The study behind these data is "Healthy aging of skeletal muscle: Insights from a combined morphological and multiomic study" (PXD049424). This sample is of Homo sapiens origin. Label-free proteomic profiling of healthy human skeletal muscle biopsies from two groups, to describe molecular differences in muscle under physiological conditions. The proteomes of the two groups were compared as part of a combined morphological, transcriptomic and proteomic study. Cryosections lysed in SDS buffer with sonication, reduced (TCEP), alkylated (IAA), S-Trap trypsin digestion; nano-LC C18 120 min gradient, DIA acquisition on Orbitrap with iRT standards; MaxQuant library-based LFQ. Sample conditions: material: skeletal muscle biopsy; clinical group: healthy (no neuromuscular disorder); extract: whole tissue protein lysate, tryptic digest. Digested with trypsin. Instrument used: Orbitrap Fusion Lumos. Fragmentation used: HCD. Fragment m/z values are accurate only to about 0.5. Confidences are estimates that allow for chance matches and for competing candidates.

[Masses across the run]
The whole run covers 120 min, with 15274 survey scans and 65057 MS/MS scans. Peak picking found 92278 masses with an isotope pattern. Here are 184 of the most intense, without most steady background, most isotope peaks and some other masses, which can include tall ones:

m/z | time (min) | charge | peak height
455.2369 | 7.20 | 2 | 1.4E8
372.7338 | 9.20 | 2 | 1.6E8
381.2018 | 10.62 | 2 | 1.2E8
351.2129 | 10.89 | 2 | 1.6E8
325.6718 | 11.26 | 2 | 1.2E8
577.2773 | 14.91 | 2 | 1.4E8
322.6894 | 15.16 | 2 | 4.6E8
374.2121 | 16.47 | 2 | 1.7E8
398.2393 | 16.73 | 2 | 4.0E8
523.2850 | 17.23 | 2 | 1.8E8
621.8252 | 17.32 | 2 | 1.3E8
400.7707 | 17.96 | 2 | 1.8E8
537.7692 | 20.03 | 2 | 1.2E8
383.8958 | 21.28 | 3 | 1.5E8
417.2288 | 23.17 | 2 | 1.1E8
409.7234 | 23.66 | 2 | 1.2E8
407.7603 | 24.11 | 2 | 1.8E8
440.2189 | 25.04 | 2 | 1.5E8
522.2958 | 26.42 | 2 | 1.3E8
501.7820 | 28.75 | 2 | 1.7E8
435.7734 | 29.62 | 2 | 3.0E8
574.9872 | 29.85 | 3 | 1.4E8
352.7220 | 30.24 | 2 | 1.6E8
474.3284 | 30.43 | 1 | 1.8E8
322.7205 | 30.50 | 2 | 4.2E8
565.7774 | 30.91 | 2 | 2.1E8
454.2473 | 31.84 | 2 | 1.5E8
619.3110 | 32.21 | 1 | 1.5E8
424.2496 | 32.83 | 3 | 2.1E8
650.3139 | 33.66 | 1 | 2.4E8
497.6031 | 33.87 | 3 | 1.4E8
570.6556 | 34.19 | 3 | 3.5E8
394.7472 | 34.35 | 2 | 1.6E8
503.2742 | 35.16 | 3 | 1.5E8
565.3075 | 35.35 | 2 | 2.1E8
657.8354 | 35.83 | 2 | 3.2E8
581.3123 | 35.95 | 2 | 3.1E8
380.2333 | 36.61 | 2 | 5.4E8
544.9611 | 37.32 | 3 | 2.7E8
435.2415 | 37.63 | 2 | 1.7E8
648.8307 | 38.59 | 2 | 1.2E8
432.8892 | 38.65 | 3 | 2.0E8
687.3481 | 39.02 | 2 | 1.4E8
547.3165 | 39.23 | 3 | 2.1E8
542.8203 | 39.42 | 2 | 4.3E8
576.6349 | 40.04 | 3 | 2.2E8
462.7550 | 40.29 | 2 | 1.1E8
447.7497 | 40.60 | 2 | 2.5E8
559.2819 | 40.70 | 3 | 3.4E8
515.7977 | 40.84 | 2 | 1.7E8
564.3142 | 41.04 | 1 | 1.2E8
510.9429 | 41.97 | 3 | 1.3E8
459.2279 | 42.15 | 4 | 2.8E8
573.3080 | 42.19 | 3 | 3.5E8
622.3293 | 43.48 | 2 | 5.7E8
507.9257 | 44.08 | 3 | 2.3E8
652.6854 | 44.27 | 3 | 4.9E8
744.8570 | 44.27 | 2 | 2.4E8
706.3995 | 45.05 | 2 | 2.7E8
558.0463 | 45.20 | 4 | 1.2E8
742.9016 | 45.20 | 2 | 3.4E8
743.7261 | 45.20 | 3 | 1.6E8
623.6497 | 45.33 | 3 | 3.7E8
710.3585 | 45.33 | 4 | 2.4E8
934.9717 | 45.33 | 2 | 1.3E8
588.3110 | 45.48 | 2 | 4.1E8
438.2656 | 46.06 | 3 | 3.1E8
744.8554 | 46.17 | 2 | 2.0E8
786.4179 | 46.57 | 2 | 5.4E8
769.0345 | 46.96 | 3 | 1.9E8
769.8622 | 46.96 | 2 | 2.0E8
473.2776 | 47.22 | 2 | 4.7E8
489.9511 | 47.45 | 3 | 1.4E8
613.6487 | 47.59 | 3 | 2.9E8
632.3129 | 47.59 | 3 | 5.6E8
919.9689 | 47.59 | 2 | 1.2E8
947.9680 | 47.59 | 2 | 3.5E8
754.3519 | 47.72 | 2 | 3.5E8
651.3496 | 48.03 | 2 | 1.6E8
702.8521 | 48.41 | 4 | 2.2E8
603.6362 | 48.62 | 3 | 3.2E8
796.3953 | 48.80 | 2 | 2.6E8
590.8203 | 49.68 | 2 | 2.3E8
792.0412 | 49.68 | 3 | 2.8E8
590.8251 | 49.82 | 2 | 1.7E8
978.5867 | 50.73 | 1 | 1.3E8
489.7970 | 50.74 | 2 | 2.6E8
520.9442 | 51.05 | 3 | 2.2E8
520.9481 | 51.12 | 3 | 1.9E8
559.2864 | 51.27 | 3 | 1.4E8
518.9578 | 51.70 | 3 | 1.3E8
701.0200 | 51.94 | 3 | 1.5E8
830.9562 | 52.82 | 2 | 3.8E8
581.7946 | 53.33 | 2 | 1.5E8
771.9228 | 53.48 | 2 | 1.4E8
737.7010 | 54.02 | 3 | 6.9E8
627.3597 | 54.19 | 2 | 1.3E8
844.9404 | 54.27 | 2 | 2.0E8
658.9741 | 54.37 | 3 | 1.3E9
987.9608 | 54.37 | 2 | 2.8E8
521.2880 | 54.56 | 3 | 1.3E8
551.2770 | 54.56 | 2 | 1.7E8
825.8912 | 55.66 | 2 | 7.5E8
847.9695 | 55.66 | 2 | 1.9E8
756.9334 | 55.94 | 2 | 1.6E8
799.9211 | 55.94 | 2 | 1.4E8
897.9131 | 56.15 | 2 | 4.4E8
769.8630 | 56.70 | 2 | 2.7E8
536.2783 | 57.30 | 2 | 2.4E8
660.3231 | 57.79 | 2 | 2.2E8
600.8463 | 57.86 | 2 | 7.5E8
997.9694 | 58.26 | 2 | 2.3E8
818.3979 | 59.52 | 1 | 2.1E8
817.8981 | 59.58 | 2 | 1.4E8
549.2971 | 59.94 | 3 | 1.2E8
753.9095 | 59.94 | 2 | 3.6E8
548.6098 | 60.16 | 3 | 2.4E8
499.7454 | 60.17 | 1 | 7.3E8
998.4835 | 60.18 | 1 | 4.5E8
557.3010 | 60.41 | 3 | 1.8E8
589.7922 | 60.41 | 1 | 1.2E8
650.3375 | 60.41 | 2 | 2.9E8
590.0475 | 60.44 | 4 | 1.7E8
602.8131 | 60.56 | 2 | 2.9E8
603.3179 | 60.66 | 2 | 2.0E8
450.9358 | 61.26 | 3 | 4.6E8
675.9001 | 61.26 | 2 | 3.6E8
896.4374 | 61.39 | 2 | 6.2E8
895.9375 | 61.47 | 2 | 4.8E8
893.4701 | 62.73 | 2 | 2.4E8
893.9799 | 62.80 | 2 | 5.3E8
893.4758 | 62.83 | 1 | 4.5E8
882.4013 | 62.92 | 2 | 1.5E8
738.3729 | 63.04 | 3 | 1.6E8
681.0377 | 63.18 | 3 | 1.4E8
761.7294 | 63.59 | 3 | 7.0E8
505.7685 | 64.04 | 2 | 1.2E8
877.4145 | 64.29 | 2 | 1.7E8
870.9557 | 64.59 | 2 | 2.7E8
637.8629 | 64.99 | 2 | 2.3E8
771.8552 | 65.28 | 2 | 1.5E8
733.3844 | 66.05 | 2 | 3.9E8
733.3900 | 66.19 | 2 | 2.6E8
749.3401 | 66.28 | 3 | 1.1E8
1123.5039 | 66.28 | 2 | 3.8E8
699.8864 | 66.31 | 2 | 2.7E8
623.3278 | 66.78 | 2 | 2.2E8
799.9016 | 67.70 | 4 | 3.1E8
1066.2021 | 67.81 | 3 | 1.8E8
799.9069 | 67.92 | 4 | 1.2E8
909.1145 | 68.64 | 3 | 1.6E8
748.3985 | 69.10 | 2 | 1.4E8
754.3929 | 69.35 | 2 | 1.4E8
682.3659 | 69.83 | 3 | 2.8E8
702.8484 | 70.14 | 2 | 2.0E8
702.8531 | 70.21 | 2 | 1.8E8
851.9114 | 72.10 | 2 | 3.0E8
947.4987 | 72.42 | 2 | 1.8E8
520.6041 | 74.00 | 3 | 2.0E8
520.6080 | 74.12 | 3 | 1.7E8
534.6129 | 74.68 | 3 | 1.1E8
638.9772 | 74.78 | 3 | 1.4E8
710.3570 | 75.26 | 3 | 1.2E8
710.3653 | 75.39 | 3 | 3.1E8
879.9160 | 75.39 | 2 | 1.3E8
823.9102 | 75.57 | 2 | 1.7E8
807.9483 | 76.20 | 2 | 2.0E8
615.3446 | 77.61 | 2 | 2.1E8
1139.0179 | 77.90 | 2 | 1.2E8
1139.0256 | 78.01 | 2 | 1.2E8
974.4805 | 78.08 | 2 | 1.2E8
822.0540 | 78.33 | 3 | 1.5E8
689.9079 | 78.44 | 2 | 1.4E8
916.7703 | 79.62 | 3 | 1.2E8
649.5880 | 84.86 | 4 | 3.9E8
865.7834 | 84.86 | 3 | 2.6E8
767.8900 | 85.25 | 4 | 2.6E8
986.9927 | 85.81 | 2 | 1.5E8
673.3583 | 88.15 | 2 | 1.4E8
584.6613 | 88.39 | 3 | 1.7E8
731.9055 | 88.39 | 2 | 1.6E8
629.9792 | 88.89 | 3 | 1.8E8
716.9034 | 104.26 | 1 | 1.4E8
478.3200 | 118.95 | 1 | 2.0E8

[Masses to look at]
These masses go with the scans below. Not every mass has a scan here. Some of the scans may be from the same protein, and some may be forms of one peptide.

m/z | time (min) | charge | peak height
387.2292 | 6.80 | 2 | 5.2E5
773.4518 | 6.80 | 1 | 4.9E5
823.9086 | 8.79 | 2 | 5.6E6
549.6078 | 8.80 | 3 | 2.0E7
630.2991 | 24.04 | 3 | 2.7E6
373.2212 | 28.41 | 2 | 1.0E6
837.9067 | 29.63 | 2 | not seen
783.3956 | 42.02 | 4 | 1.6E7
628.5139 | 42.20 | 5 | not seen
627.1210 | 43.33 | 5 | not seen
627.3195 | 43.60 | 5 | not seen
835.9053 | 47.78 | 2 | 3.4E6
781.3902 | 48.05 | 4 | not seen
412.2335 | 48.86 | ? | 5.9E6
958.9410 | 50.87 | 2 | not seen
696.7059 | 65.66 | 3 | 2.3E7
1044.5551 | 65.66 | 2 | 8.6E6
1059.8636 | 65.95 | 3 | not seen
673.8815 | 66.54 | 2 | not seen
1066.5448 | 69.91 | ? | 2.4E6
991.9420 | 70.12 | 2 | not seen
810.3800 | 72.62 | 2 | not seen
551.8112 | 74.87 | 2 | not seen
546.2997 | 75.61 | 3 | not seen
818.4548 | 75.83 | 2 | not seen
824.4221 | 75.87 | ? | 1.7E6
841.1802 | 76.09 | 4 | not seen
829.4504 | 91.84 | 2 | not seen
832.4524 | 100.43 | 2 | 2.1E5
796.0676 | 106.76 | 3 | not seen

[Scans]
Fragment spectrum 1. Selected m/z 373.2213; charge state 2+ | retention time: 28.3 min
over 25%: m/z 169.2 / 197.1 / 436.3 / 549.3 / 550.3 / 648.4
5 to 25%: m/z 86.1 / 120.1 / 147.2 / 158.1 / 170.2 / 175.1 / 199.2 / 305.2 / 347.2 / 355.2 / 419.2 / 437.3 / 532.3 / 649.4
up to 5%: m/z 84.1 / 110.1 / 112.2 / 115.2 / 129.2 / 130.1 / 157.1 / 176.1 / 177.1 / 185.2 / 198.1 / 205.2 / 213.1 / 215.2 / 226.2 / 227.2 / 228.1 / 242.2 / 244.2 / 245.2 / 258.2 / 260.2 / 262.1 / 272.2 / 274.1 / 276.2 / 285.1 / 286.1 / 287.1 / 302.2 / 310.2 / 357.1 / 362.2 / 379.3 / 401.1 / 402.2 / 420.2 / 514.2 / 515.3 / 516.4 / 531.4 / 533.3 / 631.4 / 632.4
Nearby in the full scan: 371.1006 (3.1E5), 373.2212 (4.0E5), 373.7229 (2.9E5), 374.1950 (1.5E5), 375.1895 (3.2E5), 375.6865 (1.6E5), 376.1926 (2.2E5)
First choice: PVLGGFR
Estimated confidence: 0.99
From: Protein kinase C and casein kinase substrate in neurons protein 3 (PACSIN3, Q9UKS6)
Explained peaks: 175.1 is y1 | 379.3 is y3 | 436.3 is y4 | 549.3 is y5 | 648.4 is y6 | 197.1 is b2 | 310.2 is b3 | 157.1 is y1-H2O | 158.1 is y1-NH3 | 305.2 is y2-NH3 | 362.2 is y3-NH3 | 419.2 is y4-NH3 | 532.3 is y5-NH3 | 631.4 is y6-NH3 | 169.2 is a2 | 86.1 is imm. L/I | 120.1 is imm. F | 420.2 is y4-NH3 isotope | 437.3 is y4 isotope | 533.3 is y5-NH3 isotope | 550.3 is y5 isotope | 632.4 is y6-NH3 isotope | 649.4 is y6 isotope

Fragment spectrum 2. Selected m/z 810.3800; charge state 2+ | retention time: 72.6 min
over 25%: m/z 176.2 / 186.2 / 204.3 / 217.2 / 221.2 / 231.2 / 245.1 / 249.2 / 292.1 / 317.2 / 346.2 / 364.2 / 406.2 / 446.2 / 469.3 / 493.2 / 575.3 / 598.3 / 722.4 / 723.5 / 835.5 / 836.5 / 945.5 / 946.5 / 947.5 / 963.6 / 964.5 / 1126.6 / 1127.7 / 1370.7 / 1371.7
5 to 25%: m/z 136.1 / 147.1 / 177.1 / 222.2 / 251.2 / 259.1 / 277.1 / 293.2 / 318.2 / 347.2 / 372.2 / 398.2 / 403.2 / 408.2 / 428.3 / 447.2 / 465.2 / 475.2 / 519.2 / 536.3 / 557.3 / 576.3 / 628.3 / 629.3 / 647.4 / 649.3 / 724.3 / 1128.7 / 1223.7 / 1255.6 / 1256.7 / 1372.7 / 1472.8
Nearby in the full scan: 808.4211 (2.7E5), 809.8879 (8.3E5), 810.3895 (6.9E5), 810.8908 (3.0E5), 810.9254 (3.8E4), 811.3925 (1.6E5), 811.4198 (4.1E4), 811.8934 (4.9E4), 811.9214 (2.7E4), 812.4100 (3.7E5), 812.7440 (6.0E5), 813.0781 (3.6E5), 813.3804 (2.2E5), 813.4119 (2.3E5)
First choice: FTDEYQLFEELGK isolated at M+1
Estimated confidence: 0.45
Alternative assignments: FTDEYQ[Deamidated]LFEELGK, 0.40
From: Calcium/calmodulin-dependent protein kinase type II subunit delta (CAMK2D, Q13557)
Explained peaks under the best match: 147.1 is y1 | 204.3 is y2 | 317.2 is y3 | 446.2 is y4 | 575.3 is y5 | 722.4 is y6 | 835.5 is y7 | 963.6 is y8 | 1126.6 is y9 | 1255.6 is y10 | 1370.7 is y11 | 249.2 is b2 | 364.2 is b3 | 493.2 is b4 | 1472.8 is b12 | 186.2 is y2-H2O | 428.3 is y4-H2O | 557.3 is y5-H2O | 231.2 is b2-H2O | 346.2 is b3-H2O | 475.2 is b4-H2O | 221.2 is a2 | 465.2 is a4 | 628.3 is a5 | 136.1 is imm. Y | 447.2 is y4 isotope | 576.3 is y5 isotope | 723.5 is y6 isotope | 836.5 is y7 isotope | 1256.7 is y10 isotope | 1371.7 is y11 isotope

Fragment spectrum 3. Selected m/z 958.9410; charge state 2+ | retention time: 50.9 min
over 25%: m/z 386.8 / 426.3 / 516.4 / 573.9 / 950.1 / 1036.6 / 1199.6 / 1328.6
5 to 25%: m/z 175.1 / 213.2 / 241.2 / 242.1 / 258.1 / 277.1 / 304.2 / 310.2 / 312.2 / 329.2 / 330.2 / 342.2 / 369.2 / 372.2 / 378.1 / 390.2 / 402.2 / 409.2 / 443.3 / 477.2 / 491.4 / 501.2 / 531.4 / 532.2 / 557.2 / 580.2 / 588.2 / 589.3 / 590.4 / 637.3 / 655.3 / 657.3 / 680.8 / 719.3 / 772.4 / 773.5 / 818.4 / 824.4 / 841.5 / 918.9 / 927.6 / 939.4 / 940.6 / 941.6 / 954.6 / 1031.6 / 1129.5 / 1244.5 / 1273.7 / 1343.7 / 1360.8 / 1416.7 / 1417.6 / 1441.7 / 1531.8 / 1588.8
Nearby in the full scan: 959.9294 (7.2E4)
First choice: [Formyl]-VLQGMVDDGSDDRPAGTR
Estimated confidence: 0.90
From: PDZ and LIM domain protein 3 (PDLIM3, Q53GG5)
Explained peaks: 175.1 is y1 | 501.2 is y5 | 657.3 is y6 | 772.4 is y7 | 516.4 is y10^2+ | 573.9 is y11^2+ | 1360.8 is y13 | 680.8 is y13^2+ | 241.2 is b2 | 369.2 is b3 | 426.3 is b4 | 557.2 is b5 | 1416.7 is b13 | 258.1 is y2-H2O | 1129.5 is y11-NH3 | 1244.5 is y12-NH3 | 1343.7 is y13-NH3 | 409.2 is b4-NH3 | 213.2 is a2 | 950.1 is p-H2O^2+ | 773.5 is y7 isotope | 1417.6 is b13 isotope

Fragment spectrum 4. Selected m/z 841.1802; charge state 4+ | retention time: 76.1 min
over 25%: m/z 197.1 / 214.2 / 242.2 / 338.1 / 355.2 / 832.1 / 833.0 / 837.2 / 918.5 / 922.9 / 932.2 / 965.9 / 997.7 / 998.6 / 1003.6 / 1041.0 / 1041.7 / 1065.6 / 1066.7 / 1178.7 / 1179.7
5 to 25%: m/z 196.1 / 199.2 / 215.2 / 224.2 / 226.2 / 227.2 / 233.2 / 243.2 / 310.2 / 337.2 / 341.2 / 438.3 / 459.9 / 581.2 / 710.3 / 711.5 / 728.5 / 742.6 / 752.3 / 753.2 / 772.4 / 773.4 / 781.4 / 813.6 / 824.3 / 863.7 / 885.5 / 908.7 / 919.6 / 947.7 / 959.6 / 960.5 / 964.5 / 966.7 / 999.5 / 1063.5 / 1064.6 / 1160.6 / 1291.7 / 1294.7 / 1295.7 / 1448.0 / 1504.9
First choice: unknown

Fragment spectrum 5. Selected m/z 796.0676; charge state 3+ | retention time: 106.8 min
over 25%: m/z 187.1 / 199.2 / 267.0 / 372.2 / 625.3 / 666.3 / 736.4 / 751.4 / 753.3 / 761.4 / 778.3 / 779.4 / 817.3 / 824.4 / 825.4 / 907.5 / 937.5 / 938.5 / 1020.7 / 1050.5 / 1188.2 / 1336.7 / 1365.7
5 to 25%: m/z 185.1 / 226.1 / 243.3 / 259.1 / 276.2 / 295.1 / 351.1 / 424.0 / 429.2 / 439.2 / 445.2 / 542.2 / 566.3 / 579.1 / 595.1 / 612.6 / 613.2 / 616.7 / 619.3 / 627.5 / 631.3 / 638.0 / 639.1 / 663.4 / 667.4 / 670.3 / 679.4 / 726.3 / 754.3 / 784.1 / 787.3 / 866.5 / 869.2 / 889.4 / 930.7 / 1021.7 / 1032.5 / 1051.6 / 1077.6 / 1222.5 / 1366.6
First choice: FFLEEIQLGEELLAQGEYEK isolated at M+1
Estimated confidence: 0.90
From: Mitochondrial import receptor subunit TOM20 homolog (TOMM20, Q15388)
Explained peaks: 276.2 is y2 | 439.2 is y3 | 625.3 is y5 | 753.3 is y6 | 824.4 is y7 | 937.5 is y8 | 1050.5 is y9 | 1365.7 is y12 | 295.1 is b2 | 666.3 is b5 | 779.4 is b6 | 907.5 is b7 | 1020.7 is b8 | 1077.6 is b9 | 259.1 is y2-NH3 | 1032.5 is y9-H2O | 761.4 is b6-H2O | 889.4 is b7-H2O | 267.0 is a2 | 751.4 is a6 | 667.4 is b5 isotope | 754.3 is y6 isotope | 825.4 is y7 isotope | 938.5 is y8 isotope | 1021.7 is b8 isotope | 1366.6 is y12 isotope

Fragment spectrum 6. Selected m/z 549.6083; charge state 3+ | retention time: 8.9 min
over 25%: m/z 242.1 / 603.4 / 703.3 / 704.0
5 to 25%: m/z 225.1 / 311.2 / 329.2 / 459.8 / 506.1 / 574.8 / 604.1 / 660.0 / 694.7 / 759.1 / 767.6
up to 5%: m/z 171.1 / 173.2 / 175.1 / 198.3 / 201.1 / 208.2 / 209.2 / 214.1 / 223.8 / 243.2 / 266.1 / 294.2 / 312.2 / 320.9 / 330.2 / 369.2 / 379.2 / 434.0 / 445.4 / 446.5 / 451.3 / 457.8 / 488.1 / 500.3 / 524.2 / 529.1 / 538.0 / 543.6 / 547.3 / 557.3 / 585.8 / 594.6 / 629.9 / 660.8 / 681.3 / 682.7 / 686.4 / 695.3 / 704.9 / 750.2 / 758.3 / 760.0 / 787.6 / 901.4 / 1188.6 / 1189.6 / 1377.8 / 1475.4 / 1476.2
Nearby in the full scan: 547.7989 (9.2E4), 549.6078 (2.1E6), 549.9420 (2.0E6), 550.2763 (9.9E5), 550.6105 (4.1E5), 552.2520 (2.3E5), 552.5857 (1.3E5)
First choice: LQSIGTENTEENRR
Estimated confidence: 0.99
From: Fructose-bisphosphate aldolase A (ALDOA, P04075)
Explained peaks: 175.1 is y1 | 445.4 is y3 | 703.3 is y5 | 459.8 is y7^2+ | 524.2 is y8^2+ | 574.8 is y9^2+ | 603.4 is y10^2+ | 660.0 is y11^2+ | 767.6 is y13^2+ | 242.1 is b2 | 329.2 is b3 | 686.4 is y5-NH3 | 1188.6 is y10-NH3 | 758.3 is y13-H2O^2+ | 759.1 is y13-NH3^2+ | 225.1 is b2-NH3 | 311.2 is b3-H2O | 694.7 is y12-H2O^2+ or y12-NH3^2+ | 446.5 is y3 isotope | 1189.6 is y10-NH3 isotope

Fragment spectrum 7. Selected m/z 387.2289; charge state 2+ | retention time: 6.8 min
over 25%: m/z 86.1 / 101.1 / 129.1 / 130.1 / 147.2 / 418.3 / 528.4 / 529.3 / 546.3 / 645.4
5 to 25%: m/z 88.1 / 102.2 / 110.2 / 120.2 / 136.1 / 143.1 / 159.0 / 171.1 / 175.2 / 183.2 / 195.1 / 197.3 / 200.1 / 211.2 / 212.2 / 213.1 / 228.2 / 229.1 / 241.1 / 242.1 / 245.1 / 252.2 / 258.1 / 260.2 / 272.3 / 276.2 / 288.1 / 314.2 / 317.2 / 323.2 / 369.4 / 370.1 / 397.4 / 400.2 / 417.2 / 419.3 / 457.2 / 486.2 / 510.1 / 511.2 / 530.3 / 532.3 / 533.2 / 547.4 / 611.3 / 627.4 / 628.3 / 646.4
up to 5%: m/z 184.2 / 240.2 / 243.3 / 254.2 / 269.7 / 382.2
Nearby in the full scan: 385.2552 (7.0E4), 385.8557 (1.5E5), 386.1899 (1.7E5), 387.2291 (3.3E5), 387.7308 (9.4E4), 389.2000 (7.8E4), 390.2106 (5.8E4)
First choice: GAVQTGLK
Estimated confidence: 0.99
From: Perilipin-4 (PLIN4, Q96Q06)
Explained peaks: 147.2 is y1 | 260.2 is y2 | 317.2 is y3 | 418.3 is y4 | 546.3 is y5 | 645.4 is y6 | 323.2 is y6^2+ | 129.1 is b2 | 228.2 is b3 | 457.2 is b5 | 627.4 is b7 | 529.3 is y5-NH3 | 101.1 is a2 | 200.1 is a3 | 86.1 is imm. L/I | 419.3 is y4 isotope | 530.3 is y5-NH3 isotope | 547.4 is y5 isotope | 646.4 is y6 isotope

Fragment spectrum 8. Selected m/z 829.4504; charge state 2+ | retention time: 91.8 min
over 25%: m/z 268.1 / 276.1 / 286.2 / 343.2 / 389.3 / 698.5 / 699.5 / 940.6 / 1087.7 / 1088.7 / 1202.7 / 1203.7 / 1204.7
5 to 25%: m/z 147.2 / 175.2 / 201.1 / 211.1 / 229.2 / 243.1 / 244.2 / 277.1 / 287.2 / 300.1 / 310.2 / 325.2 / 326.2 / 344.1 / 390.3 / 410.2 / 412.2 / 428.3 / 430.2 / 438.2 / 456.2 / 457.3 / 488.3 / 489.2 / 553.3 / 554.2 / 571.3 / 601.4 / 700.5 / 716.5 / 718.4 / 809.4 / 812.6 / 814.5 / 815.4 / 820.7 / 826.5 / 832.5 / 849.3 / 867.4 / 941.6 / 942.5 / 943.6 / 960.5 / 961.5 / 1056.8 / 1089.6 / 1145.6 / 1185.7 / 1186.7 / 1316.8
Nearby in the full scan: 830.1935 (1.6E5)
First choice: [Formyl]-LSGGIDFNQPLVITR
Estimated confidence: 0.50
Alternative assignments: LS[Formyl]GGIDFNQPLVITR, 0.25
From: PDZ and LIM domain protein 3 (PDLIM3, Q53GG5), if the peptide is right
Explained peaks under the best match: 175.2 is y1 | 276.1 is y2 | 389.3 is y3 | 488.3 is y4 | 601.4 is y5 | 698.5 is y6 | 826.5 is y7 | 940.6 is y8 | 1087.7 is y9 | 1202.7 is y10 | 229.2 is b2 | 286.2 is b3 | 343.2 is b4 | 456.2 is b5 | 571.3 is b6 | 718.4 is b7 | 832.5 is b8 | 960.5 is b9 | 809.4 is y7-NH3 | 1185.7 is y10-NH3 | 211.1 is b2-H2O | 268.1 is b3-H2O | 325.2 is b4-H2O | 438.2 is b5-H2O | 553.3 is b6-H2O | 814.5 is b8-H2O | 201.1 is a2 | 428.3 is a5 | 820.7 is p-H2O^2+ | 390.3 is y3 isotope | 554.2 is b6-H2O isotope | 699.5 is y6 isotope | 941.6 is y8 isotope | 961.5 is b9 isotope | 1088.7 is y9 isotope | 1186.7 is y10-NH3 isotope | 1203.7 is y10 isotope

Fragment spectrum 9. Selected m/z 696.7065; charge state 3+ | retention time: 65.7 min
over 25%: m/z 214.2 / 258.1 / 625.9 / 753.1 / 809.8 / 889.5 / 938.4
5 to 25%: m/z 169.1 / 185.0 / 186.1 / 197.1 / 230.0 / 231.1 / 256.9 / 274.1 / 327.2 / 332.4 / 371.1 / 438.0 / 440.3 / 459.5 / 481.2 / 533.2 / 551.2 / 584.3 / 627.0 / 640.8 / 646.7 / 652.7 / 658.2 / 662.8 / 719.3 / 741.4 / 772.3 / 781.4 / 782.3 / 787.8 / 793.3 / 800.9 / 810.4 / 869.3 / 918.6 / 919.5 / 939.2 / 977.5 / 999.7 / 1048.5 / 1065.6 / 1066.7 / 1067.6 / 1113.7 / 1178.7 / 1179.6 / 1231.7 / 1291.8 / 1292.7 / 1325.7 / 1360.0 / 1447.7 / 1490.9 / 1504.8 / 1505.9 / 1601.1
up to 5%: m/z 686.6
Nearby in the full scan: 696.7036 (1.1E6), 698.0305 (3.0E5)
First choice: VNPC[Carbamidomethyl]IGGVILFHETLYQK
Estimated confidence: 0.99
From: Fructose-bisphosphate aldolase A (ALDOA, P04075)
Explained peaks: 551.2 is y4 | 781.4 is y6 | 918.6 is y7 | 1065.6 is y8 | 1178.7 is y9 | 1291.8 is y10 | 1447.7 is y12 | 1504.8 is y13 | 753.1 is y13^2+ | 809.8 is y14^2+ | 889.5 is y15^2+ | 938.4 is y16^2+ | 625.9 is y16^3+ | 214.2 is b2 | 584.3 is b5 | 719.3 is b13^2+ | 258.1 is y2-NH3 | 1048.5 is y8-NH3 | 197.1 is b2-NH3 | 186.1 is a2 | 1179.6 is y9 isotope | 1292.7 is y10 isotope | 1505.9 is y13 isotope

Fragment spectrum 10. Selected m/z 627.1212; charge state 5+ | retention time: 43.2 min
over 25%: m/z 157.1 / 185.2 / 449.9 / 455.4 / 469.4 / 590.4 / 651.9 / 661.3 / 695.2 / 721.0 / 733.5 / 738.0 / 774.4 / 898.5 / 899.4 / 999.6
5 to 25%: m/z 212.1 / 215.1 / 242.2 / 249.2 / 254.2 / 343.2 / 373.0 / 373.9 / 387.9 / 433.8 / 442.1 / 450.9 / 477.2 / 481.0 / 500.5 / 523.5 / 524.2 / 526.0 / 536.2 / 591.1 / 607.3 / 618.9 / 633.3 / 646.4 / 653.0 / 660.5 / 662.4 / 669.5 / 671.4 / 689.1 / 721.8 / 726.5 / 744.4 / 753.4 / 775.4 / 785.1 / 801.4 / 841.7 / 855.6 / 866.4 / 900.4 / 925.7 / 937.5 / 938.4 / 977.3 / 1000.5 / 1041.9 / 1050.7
First choice: ALSDHHIYLEGTLLKPNMVTPGHAC[Carbamidomethyl]TQK
Estimated confidence: 0.99
From: Fructose-bisphosphate aldolase A (ALDOA, P04075)
Explained peaks: 536.2 is y4 | 607.3 is y5 | 744.4 is y6 | 373.0 is y6^2+ | 801.4 is y7 | 898.5 is y8 | 449.9 is y8^2+ | 999.6 is y9 | 500.5 is y9^2+ | 721.0 is y13^2+ | 785.1 is y14^2+ | 841.7 is y15^2+ | 1041.9 is y19^2+ | 185.2 is b2 | 524.2 is b5 | 661.3 is b6 | 774.4 is b7 | 387.9 is b7^2+ | 937.5 is b8 | 469.4 is b8^2+ | 1050.7 is b9 | 526.0 is b9^2+ | 618.9 is b11^2+ | 669.5 is b12^2+ | 254.2 is b3-H2O | 157.1 is a2 | 590.4 is b10^2+ or y5-NH3 | 662.4 is b6 isotope | 775.4 is b7 isotope | 899.4 is y8 isotope | 938.4 is b8 isotope | 1000.5 is y9 isotope

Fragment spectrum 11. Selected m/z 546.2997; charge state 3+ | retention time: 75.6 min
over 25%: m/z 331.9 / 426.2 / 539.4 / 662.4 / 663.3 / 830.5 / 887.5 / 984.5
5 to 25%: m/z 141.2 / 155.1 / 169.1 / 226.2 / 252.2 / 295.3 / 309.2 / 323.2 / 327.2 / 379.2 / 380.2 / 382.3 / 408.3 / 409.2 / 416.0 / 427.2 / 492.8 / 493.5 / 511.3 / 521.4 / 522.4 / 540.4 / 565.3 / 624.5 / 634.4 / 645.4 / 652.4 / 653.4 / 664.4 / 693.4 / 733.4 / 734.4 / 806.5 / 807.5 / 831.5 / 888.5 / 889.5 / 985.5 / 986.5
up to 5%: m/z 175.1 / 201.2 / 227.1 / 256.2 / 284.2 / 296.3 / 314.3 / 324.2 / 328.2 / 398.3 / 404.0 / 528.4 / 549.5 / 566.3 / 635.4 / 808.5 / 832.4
First choice: PQTVILPGPAPWGFR isolated at M+1
Estimated confidence: 0.35
From: PDZ and LIM domain protein 3 (PDLIM3, Q53GG5), if the peptide is right
Explained peaks: 175.1 is y1 | 379.2 is y3 | 565.3 is y4 | 662.4 is y5 | 331.9 is y5^2+ | 733.4 is y6 | 830.5 is y7 | 416.0 is y7^2+ | 887.5 is y8 | 984.5 is y9 | 492.8 is y9^2+ | 549.5 is y10^2+ | 226.2 is b2 | 327.2 is b3 | 426.2 is b4 | 539.4 is b5 | 652.4 is b6 | 806.5 is b8 | 645.4 is y5-NH3 | 309.2 is b3-H2O | 408.3 is b4-H2O | 521.4 is b5-H2O | 634.4 is b6-H2O | 398.3 is a4 | 511.3 is a5 | 624.5 is a6 | 427.2 is b4 isotope | 540.4 is b5 isotope | 566.3 is y4 isotope | 653.4 is b6 isotope | 663.3 is y5 isotope | 734.4 is y6 isotope | 807.5 is b8 isotope | 831.5 is y7 isotope | 888.5 is y8 isotope | 985.5 is y9 isotope

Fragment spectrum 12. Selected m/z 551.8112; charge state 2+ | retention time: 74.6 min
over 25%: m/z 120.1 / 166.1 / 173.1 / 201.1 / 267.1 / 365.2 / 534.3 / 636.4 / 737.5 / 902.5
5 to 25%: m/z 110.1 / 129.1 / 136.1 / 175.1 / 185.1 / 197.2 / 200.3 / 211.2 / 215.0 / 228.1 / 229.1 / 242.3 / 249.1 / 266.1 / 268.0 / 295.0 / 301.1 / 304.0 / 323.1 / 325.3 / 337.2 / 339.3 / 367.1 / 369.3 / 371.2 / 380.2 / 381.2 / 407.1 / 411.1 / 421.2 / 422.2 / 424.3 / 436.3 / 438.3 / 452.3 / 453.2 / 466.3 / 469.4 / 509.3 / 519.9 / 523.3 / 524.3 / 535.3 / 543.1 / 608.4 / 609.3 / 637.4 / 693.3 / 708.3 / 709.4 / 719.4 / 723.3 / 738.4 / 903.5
First choice: TVPPAVTGITF
Estimated confidence: 0.99
From: Fructose-bisphosphate aldolase A (ALDOA, P04075)
Explained peaks: 166.1 is y1 | 267.1 is y2 | 380.2 is y3 | 637.4 is y6 | 708.3 is y7 | 902.5 is y9 | 201.1 is b2 | 466.3 is b5 | 723.3 is b8 | 249.1 is y2-H2O | 173.1 is a2 | 120.1 is imm. F | 903.5 is y9 isotope

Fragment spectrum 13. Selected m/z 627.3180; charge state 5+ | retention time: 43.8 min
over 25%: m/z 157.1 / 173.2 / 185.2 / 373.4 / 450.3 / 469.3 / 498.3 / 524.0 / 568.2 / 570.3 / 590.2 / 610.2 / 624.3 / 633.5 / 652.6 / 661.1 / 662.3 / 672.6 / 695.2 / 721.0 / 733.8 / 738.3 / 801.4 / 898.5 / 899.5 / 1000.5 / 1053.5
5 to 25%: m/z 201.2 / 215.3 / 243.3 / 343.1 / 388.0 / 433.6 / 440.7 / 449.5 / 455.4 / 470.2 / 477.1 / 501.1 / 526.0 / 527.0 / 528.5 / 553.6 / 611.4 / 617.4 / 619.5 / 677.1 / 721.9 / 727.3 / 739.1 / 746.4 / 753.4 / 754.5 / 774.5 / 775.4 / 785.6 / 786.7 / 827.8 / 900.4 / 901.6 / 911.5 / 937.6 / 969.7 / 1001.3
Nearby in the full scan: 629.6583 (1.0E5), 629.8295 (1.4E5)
Relative to scan 10, the neutral mass is about 0.98 Da heavier. The peaks in common include scan 10's b7, b7^2+, b8, b8^2+, b9^2+, y6^2+, y8^2+ and y14^2+.
First choice: ALSDHHIYLEGTLLKPNMVTPGHAC[Carbamidomethyl]TQ[Deamidated]K
Estimated confidence: 0.85
From: Fructose-bisphosphate aldolase A (ALDOA, P04075)
Explained peaks: 373.4 is y6^2+ | 899.5 is y8 | 450.3 is y8^2+ | 1000.5 is y9 | 785.6 is y14^2+ | 898.5 is y16^2+ | 185.2 is b2 | 774.5 is b7 | 388.0 is b7^2+ | 937.6 is b8 | 469.3 is b8^2+ | 526.0 is b9^2+ | 727.3 is y6-H2O | 157.1 is a2 | 746.4 is a7 | 590.2 is b10^2+ or y5-H2O | 900.4 is y8 isotope | 1001.3 is y9 isotope

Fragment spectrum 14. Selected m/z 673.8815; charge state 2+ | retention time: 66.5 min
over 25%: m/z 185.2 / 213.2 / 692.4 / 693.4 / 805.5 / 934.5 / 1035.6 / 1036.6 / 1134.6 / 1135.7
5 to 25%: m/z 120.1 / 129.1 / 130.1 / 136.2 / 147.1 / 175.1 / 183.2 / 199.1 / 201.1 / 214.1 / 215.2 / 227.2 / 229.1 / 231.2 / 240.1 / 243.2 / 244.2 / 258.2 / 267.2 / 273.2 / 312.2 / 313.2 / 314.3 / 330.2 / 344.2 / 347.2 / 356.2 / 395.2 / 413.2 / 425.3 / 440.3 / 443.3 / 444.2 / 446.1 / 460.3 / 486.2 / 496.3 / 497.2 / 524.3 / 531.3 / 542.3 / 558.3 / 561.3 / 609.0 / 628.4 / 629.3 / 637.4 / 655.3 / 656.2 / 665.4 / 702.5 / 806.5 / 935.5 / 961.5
First choice: LVVTELPVSFSR
Estimated confidence: 0.85
Explained peaks: 175.1 is y1 | 496.3 is y4 | 692.4 is y6 | 805.5 is y7 | 934.5 is y8 | 1035.6 is y9 | 1134.6 is y10 | 213.2 is b2 | 312.2 is b3 | 413.2 is b4 | 542.3 is b5 | 395.2 is b4-H2O | 524.3 is b5-H2O | 637.4 is b6-H2O | 185.2 is a2 | 120.1 is imm. F | 693.4 is y6 isotope | 806.5 is y7 isotope | 935.5 is y8 isotope | 1036.6 is y9 isotope | 1135.7 is y10 isotope

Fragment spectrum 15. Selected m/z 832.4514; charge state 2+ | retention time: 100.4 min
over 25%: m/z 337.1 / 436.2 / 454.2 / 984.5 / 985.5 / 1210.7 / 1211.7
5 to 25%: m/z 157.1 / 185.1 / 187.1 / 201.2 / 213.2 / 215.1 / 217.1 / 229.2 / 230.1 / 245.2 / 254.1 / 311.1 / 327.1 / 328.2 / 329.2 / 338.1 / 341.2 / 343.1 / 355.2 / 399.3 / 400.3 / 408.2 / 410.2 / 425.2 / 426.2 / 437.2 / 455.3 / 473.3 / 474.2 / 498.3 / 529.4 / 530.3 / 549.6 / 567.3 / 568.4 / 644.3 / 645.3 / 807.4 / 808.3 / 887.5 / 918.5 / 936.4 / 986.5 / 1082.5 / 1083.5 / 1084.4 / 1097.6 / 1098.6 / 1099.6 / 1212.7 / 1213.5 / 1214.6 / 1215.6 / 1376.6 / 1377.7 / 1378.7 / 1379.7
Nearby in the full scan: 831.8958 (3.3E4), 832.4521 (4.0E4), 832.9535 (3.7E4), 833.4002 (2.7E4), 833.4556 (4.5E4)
First choice: [Formyl]-PQTVILPGPAPWGFR
Estimated confidence: 0.90
From: PDZ and LIM domain protein 3 (PDLIM3, Q53GG5)
Explained peaks: 887.5 is y8 | 984.5 is y9 | 1097.6 is y10 | 549.6 is y10^2+ | 1210.7 is y11 | 254.1 is b2 | 355.2 is b3 | 454.2 is b4 | 567.3 is b5 | 1099.6 is b11 | 157.1 is y1-H2O | 644.3 is y5-H2O | 337.1 is b3-H2O | 436.2 is b4-H2O | 1082.5 is b11-NH3 | 327.1 is a3 | 426.2 is a4 | 455.3 is b4 isotope | 568.4 is b5 isotope | 1083.5 is b11-NH3 isotope | 1098.6 is y10 isotope

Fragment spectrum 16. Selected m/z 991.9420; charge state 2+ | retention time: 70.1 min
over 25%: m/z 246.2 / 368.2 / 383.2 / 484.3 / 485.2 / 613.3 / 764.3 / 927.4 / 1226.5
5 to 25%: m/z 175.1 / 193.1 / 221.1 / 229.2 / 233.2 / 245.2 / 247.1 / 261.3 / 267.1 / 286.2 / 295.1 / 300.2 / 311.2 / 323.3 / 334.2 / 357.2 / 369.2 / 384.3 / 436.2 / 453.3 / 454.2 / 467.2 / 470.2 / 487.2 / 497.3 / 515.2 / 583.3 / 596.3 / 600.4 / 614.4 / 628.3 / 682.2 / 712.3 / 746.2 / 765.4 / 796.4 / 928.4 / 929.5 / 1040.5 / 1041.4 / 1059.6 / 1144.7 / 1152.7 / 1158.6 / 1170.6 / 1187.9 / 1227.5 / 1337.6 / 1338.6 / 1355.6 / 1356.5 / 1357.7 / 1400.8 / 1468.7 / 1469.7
First choice: GYFFIEGELYC[Trioxidation]ETHAR
Estimated confidence: 0.90
From: PDZ and LIM domain protein 3 (PDLIM3, Q53GG5)
Explained peaks: 175.1 is y1 | 246.2 is y2 | 383.2 is y3 | 484.3 is y4 | 613.3 is y5 | 764.3 is y6 | 927.4 is y7 | 1040.5 is y8 | 1226.5 is y10 | 1355.6 is y11 | 1468.7 is y12 | 221.1 is b2 | 368.2 is b3 | 515.2 is b4 | 628.3 is b5 | 229.2 is y2-NH3 | 467.2 is y4-NH3 | 596.3 is y5-NH3 | 1337.6 is y11-H2O | 1338.6 is y11-NH3 | 497.3 is b4-H2O | 796.4 is b7-H2O | 193.1 is a2 | 487.2 is a4 | 600.4 is a5 | 369.2 is b3 isotope | 384.3 is y3 isotope | 485.2 is y4 isotope | 614.4 is y5 isotope | 765.4 is y6 isotope | 928.4 is y7 isotope | 1227.5 is y10 isotope | 1356.5 is y11 isotope

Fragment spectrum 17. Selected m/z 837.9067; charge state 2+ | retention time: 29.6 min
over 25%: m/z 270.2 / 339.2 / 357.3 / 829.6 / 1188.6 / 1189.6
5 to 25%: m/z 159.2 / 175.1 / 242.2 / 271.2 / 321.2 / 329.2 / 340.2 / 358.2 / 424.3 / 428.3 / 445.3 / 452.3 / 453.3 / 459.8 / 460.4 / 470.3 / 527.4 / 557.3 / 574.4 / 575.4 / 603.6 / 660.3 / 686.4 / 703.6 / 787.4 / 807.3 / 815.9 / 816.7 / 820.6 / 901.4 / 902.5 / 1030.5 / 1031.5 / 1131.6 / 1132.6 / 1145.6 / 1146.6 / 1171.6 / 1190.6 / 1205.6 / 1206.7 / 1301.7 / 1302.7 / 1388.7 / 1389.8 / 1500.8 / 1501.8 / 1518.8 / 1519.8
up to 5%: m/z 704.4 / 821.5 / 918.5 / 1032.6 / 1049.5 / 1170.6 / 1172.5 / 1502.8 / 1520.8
Against scan 6, this peptide measures about 28.00 Da heavier. Recurring here: that scan's y1, y3, y7^2+ and y10^2+. Shifted by that mass: that scan's b2 to 270.2, b3 to 357.3.
First choice: [Formyl]-LQSIGTENTEENRR
Estimated confidence: 0.90
From: Fructose-bisphosphate aldolase A (ALDOA, P04075)
Explained peaks: 175.1 is y1 | 445.3 is y3 | 574.4 is y4 | 918.5 is y7 | 459.8 is y7^2+ | 1205.6 is y10 | 603.6 is y10^2+ | 703.6 is y12^2+ | 270.2 is b2 | 357.3 is b3 | 470.3 is b4 | 527.4 is b5 | 1500.8 is b13 | 428.3 is y3-NH3 | 557.3 is y4-NH3 | 686.4 is y5-NH3 | 787.4 is y6-NH3 | 901.4 is y7-NH3 | 1030.5 is y8-NH3 | 1131.6 is y9-NH3 | 1188.6 is y10-NH3 | 1301.7 is y11-NH3 | 1388.7 is y12-NH3 | 339.2 is b3-H2O | 452.3 is b4-H2O | 242.2 is a2 | 329.2 is a3 | 358.2 is b3 isotope | 902.5 is y7-NH3 isotope | 1132.6 is y9-NH3 isotope | 1189.6 is y10-NH3 isotope | 1206.7 is y10 isotope | 1302.7 is y11-NH3 isotope | 1501.8 is b13 isotope

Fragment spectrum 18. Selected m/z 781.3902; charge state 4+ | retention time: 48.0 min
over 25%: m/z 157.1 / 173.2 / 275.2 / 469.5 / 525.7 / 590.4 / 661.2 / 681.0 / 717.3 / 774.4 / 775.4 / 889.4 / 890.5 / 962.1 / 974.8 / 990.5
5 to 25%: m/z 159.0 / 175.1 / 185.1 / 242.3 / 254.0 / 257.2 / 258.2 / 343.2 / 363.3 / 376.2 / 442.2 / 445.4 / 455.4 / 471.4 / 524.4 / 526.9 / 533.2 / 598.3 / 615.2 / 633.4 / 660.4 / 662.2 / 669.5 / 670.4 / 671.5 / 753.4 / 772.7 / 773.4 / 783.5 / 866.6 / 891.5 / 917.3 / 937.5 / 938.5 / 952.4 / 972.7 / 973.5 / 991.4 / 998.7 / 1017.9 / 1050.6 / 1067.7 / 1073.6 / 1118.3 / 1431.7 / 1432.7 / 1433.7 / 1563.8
Against scan 10, this peptide measures about 9.04 Da lighter. Recurring here: that scan's b2, b6, b7, b8, b8^2+, b9 and b12^2+. Shifted by that mass, divided by the ion's charge: scan 10's y5 to 598.3, y8 to 889.4, y8^2+ to 445.4, y9 to 990.5.
First choice: ALSDHHIYLEGTLLKPNMVTPGHAC[Trioxidation]TQK
Estimated confidence: 0.90
From: Fructose-bisphosphate aldolase A (ALDOA, P04075)
Explained peaks: 275.2 is y2 | 376.2 is y3 | 598.3 is y5 | 889.4 is y8 | 445.4 is y8^2+ | 990.5 is y9 | 1431.7 is y13 | 972.7 is y18^2+ | 185.1 is b2 | 661.2 is b6 | 774.4 is b7 | 937.5 is b8 | 469.5 is b8^2+ | 1050.6 is b9 | 590.4 is b10^2+ | 669.5 is b12^2+ | 1563.8 is b14 | 952.4 is b17^2+ | 257.2 is y2-H2O | 258.2 is y2-NH3 | 717.3 is y6-H2O | 773.4 is b14-H2O^2+ | 157.1 is a2 | 1017.9 is b18^2+ or y27^3+ | 662.2 is b6 isotope | 775.4 is b7 isotope | 890.5 is y8 isotope | 991.4 is y9 isotope | 1432.7 is y13 isotope

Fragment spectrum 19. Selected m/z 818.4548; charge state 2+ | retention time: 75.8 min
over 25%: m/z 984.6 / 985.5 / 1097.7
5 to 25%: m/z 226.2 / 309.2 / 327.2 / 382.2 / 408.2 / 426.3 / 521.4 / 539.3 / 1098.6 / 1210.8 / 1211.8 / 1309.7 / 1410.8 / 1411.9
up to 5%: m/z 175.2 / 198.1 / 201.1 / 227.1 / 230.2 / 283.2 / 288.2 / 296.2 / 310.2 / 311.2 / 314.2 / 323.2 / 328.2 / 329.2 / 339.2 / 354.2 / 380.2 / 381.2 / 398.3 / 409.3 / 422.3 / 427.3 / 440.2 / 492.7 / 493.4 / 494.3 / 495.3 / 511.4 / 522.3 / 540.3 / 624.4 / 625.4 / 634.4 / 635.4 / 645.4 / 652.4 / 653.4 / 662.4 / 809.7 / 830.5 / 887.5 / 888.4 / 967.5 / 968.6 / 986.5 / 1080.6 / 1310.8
Against scan 15, the neutral mass is about 27.99 Da lighter. Shared peaks include scan 15's y8, y9, y10 and y11. Shifted by that mass: that scan's b2 to 226.2, b3 to 327.2, b4 to 426.3, b5 to 539.3.
First choice: PQTVILPGPAPWGFR
Estimated confidence: 0.99
From: PDZ and LIM domain protein 3 (PDLIM3, Q53GG5)
Explained peaks: 175.2 is y1 | 662.4 is y5 | 830.5 is y7 | 887.5 is y8 | 984.6 is y9 | 1097.7 is y10 | 1210.8 is y11 | 1309.7 is y12 | 1410.8 is y13 | 226.2 is b2 | 327.2 is b3 | 426.3 is b4 | 539.3 is b5 | 652.4 is b6 | 967.5 is y9-NH3 | 309.2 is b3-H2O | 408.2 is b4-H2O | 521.4 is b5-H2O | 634.4 is b6-H2O | 198.1 is a2 | 398.3 is a4 | 511.4 is a5 | 624.4 is a6 | 427.3 is b4 isotope | 540.3 is b5 isotope | 653.4 is b6 isotope | 888.4 is y8 isotope | 968.6 is y9-NH3 isotope | 985.5 is y9 isotope | 1098.6 is y10 isotope | 1211.8 is y11 isotope | 1310.8 is y12 isotope | 1411.9 is y13 isotope

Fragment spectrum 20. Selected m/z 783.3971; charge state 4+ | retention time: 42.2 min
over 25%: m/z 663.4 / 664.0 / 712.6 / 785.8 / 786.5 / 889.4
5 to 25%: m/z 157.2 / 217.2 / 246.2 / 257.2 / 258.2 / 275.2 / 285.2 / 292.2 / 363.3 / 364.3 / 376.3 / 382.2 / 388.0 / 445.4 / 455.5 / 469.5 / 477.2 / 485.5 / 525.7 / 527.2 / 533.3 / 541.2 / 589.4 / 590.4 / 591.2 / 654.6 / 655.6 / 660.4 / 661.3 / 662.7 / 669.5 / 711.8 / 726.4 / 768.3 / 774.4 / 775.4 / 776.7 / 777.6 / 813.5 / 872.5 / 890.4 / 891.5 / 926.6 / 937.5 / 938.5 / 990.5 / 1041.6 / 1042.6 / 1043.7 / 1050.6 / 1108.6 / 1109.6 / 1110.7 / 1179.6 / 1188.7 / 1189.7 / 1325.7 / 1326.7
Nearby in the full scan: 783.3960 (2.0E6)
First choice: no peptide assigned

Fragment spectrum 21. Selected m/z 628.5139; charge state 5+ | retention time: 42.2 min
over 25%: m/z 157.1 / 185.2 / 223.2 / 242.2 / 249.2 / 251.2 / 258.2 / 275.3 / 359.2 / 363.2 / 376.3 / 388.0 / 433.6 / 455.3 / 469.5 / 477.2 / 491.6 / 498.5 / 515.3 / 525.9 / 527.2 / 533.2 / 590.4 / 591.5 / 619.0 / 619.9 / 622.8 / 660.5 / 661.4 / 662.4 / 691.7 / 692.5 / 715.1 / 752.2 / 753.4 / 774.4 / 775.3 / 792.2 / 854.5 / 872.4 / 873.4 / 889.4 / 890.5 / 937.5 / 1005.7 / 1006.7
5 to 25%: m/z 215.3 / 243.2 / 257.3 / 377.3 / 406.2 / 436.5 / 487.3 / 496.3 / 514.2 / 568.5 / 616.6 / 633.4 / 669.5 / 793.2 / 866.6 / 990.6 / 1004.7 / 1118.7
First choice: ALSDHHIYLEGTLLKPNM[Oxidation]VTPGHAC[Trioxidation]TQK
Estimated confidence: 0.50
Alternative assignments: ALSDHHIYLEGTLLKPNMVTP[Oxidation]GHAC[Trioxidation]TQK, 0.20; ALSDHHIYLEGTLLKP[Oxidation]NMVTPGHAC[Trioxidation]TQK, 0.20
From: Fructose-bisphosphate aldolase A (ALDOA, P04075)
Explained peaks under the best match: 275.3 is y2 | 376.3 is y3 | 889.4 is y8 | 990.6 is y9 | 185.2 is b2 | 661.4 is b6 | 774.4 is b7 | 388.0 is b7^2+ | 937.5 is b8 | 469.5 is b8^2+ | 590.4 is b10^2+ | 669.5 is b12^2+ | 257.3 is y2-H2O | 157.1 is a2 | 633.4 is a6 | 359.2 is y3-NH3 or a4 | 525.9 is b9^2+ or y14^3+ | 619.0 is b11^2+ or y11^2+ | 872.4 is y23^3+ or y8-NH3 | 662.4 is b6 isotope | 890.5 is y8 isotope

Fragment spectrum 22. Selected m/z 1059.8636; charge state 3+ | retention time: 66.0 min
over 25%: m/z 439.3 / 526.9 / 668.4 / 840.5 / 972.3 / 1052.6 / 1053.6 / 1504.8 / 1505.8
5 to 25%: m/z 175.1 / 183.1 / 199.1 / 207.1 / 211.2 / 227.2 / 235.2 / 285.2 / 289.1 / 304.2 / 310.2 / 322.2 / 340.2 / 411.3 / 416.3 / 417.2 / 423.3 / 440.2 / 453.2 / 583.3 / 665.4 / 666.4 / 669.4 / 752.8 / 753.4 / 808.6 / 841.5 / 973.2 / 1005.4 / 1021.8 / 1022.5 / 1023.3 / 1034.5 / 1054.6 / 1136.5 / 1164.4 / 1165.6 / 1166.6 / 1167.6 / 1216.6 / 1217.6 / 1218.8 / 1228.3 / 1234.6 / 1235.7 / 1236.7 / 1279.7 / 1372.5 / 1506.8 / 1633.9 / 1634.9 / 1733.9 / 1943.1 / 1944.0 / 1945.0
First choice: YASIC[Carbamidomethyl]QQN[Deamidated]GIVPIVEPEILPDGDHDLKR
Estimated confidence: 0.80
From: Fructose-bisphosphate aldolase A (ALDOA, P04075) (or a close relative), if the peptide is right
Explained peaks: 175.1 is y1 | 416.3 is y3 | 668.4 is y5 | 840.5 is y7 | 1052.6 is y9 | 526.9 is y9^2+ | 1165.6 is y10 | 583.3 is y10^2+ | 1504.8 is y13 | 752.8 is y13^2+ | 1633.9 is y14 | 1943.1 is y17 | 972.3 is y17^2+ | 1021.8 is y18^2+ | 1164.4 is y21^2+ | 1228.3 is y22^2+ | 1372.5 is y24^2+ | 235.2 is b2 | 322.2 is b3 | 1136.5 is b10 | 285.2 is y2-H2O | 1034.5 is y9-H2O | 808.6 is y14-H2O^2+ | 304.2 is b3-H2O | 1005.4 is b9-H2O | 1217.6 is b11-H2O | 207.1 is a2 | 669.4 is y5 isotope | 841.5 is y7 isotope | 1053.6 is y9 isotope | 1166.6 is y10 isotope | 1634.9 is y14 isotope

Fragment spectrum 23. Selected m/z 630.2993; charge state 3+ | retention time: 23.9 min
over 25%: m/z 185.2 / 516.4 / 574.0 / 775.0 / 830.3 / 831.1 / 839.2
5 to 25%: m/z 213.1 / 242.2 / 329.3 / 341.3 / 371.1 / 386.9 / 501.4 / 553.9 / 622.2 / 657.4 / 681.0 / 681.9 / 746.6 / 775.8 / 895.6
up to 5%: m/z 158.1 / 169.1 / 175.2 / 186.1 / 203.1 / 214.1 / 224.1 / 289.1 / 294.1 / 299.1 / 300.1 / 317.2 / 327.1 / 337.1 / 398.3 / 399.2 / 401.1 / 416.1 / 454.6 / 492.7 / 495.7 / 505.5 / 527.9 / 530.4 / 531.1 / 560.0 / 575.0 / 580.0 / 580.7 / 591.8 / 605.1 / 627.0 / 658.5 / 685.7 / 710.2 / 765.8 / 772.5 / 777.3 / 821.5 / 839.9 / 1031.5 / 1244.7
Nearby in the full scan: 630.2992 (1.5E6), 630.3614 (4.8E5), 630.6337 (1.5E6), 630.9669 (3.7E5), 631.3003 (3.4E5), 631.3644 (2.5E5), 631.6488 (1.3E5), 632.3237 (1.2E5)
Against scan 3, this peptide measures about 27.99 Da lighter. The peaks in common include scan 3's y1, y5, y6, y7, y10^2+, y11^2+ and y13^2+. Moved by the same mass: scan 3's b2 to 213.1, b3 to 341.3, b4 to 398.3.
First choice: VLQGMVDDGSDDRPAGTR
Estimated confidence: 0.99
From: PDZ and LIM domain protein 3 (PDLIM3, Q53GG5)
Explained peaks: 175.2 is y1 | 501.4 is y5 | 657.4 is y6 | 329.3 is y6^2+ | 772.5 is y7 | 386.9 is y7^2+ | 1031.5 is y10 | 516.4 is y10^2+ | 574.0 is y11^2+ | 681.0 is y13^2+ | 746.6 is y14^2+ | 775.0 is y15^2+ | 839.2 is y16^2+ | 895.6 is y17^2+ | 213.1 is b2 | 341.3 is b3 | 398.3 is b4 | 242.2 is y5-H2O^2+ | 553.9 is y16-H2O^3+ | 185.2 is a2

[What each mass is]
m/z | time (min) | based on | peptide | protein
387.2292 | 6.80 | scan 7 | GAVQTGLK | PLIN4
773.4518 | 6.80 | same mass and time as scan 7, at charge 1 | GAVQTGLK | PLIN4
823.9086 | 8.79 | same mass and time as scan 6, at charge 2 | LQSIGTENTEENRR | ALDOA
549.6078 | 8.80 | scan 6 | LQSIGTENTEENRR | ALDOA
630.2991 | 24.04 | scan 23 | VLQGMVDDGSDDRPAGTR | PDLIM3
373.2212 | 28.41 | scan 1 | PVLGGFR | PACSIN3
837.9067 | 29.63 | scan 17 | [Formyl]-LQSIGTENTEENRR | ALDOA
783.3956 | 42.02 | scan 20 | unassigned | -
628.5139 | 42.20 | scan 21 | ALSDHHIYLEGTLLKPNM[Oxidation]VTPGHAC[Trioxidation]TQK (site uncertain) | ALDOA
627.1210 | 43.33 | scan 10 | ALSDHHIYLEGTLLKPNMVTPGHAC[Carbamidomethyl]TQK | ALDOA
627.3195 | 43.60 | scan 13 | ALSDHHIYLEGTLLKPNMVTPGHAC[Carbamidomethyl]TQ[Deamidated]K | ALDOA
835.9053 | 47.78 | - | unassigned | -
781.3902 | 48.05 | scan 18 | ALSDHHIYLEGTLLKPNMVTPGHAC[Trioxidation]TQK | ALDOA
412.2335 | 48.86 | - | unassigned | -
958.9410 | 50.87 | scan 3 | [Formyl]-VLQGMVDDGSDDRPAGTR | PDLIM3
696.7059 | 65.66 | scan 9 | VNPC[Carbamidomethyl]IGGVILFHETLYQK | ALDOA
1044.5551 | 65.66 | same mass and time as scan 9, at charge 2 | VNPC[Carbamidomethyl]IGGVILFHETLYQK | ALDOA
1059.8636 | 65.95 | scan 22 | YASIC[Carbamidomethyl]QQN[Deamidated]GIVPIVEPEILPDGDHDLKR (uncertain) | ALDOA (or a close relative), if the peptide is right
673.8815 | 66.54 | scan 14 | LVVTELPVSFSR | -
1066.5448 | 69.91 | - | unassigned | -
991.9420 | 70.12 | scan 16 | GYFFIEGELYC[Trioxidation]ETHAR | PDLIM3
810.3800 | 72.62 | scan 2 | FTDEYQLFEELGK isolated at M+1 (uncertain) | CAMK2D
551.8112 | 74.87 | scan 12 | TVPPAVTGITF | ALDOA
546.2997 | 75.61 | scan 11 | PQTVILPGPAPWGFR isolated at M+1 (only a guess) | PDLIM3, if the peptide is right
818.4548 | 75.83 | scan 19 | PQTVILPGPAPWGFR | PDLIM3
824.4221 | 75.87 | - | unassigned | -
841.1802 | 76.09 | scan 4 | unassigned | -
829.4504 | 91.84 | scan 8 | [Formyl]-LSGGIDFNQPLVITR (only a guess) | PDLIM3, if the peptide is right
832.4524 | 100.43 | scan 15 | [Formyl]-PQTVILPGPAPWGFR | PDLIM3
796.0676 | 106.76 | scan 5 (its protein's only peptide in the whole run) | FFLEEIQLGEELLAQGEYEK isolated at M+1 | TOMM20 (rests on one peptide)

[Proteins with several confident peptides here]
- Scans 3, 15, 16, 19 and 23: 3 peptides of PDZ and LIM domain protein 3 (PDLIM3, Q53GG5). These scans cover residues 2-16, 255-272 and 331-346 of its 364 residues. Scans 8 and 11 may belong here too.
- Scans 6, 9, 10, 12, 13, 17, 18 and 21: 4 peptides of Fructose-bisphosphate aldolase A (ALDOA, P04075). These scans cover residues 44-57, 70-87, 216-243 and 260-270 of its 364 residues. Scan 22 may belong here too.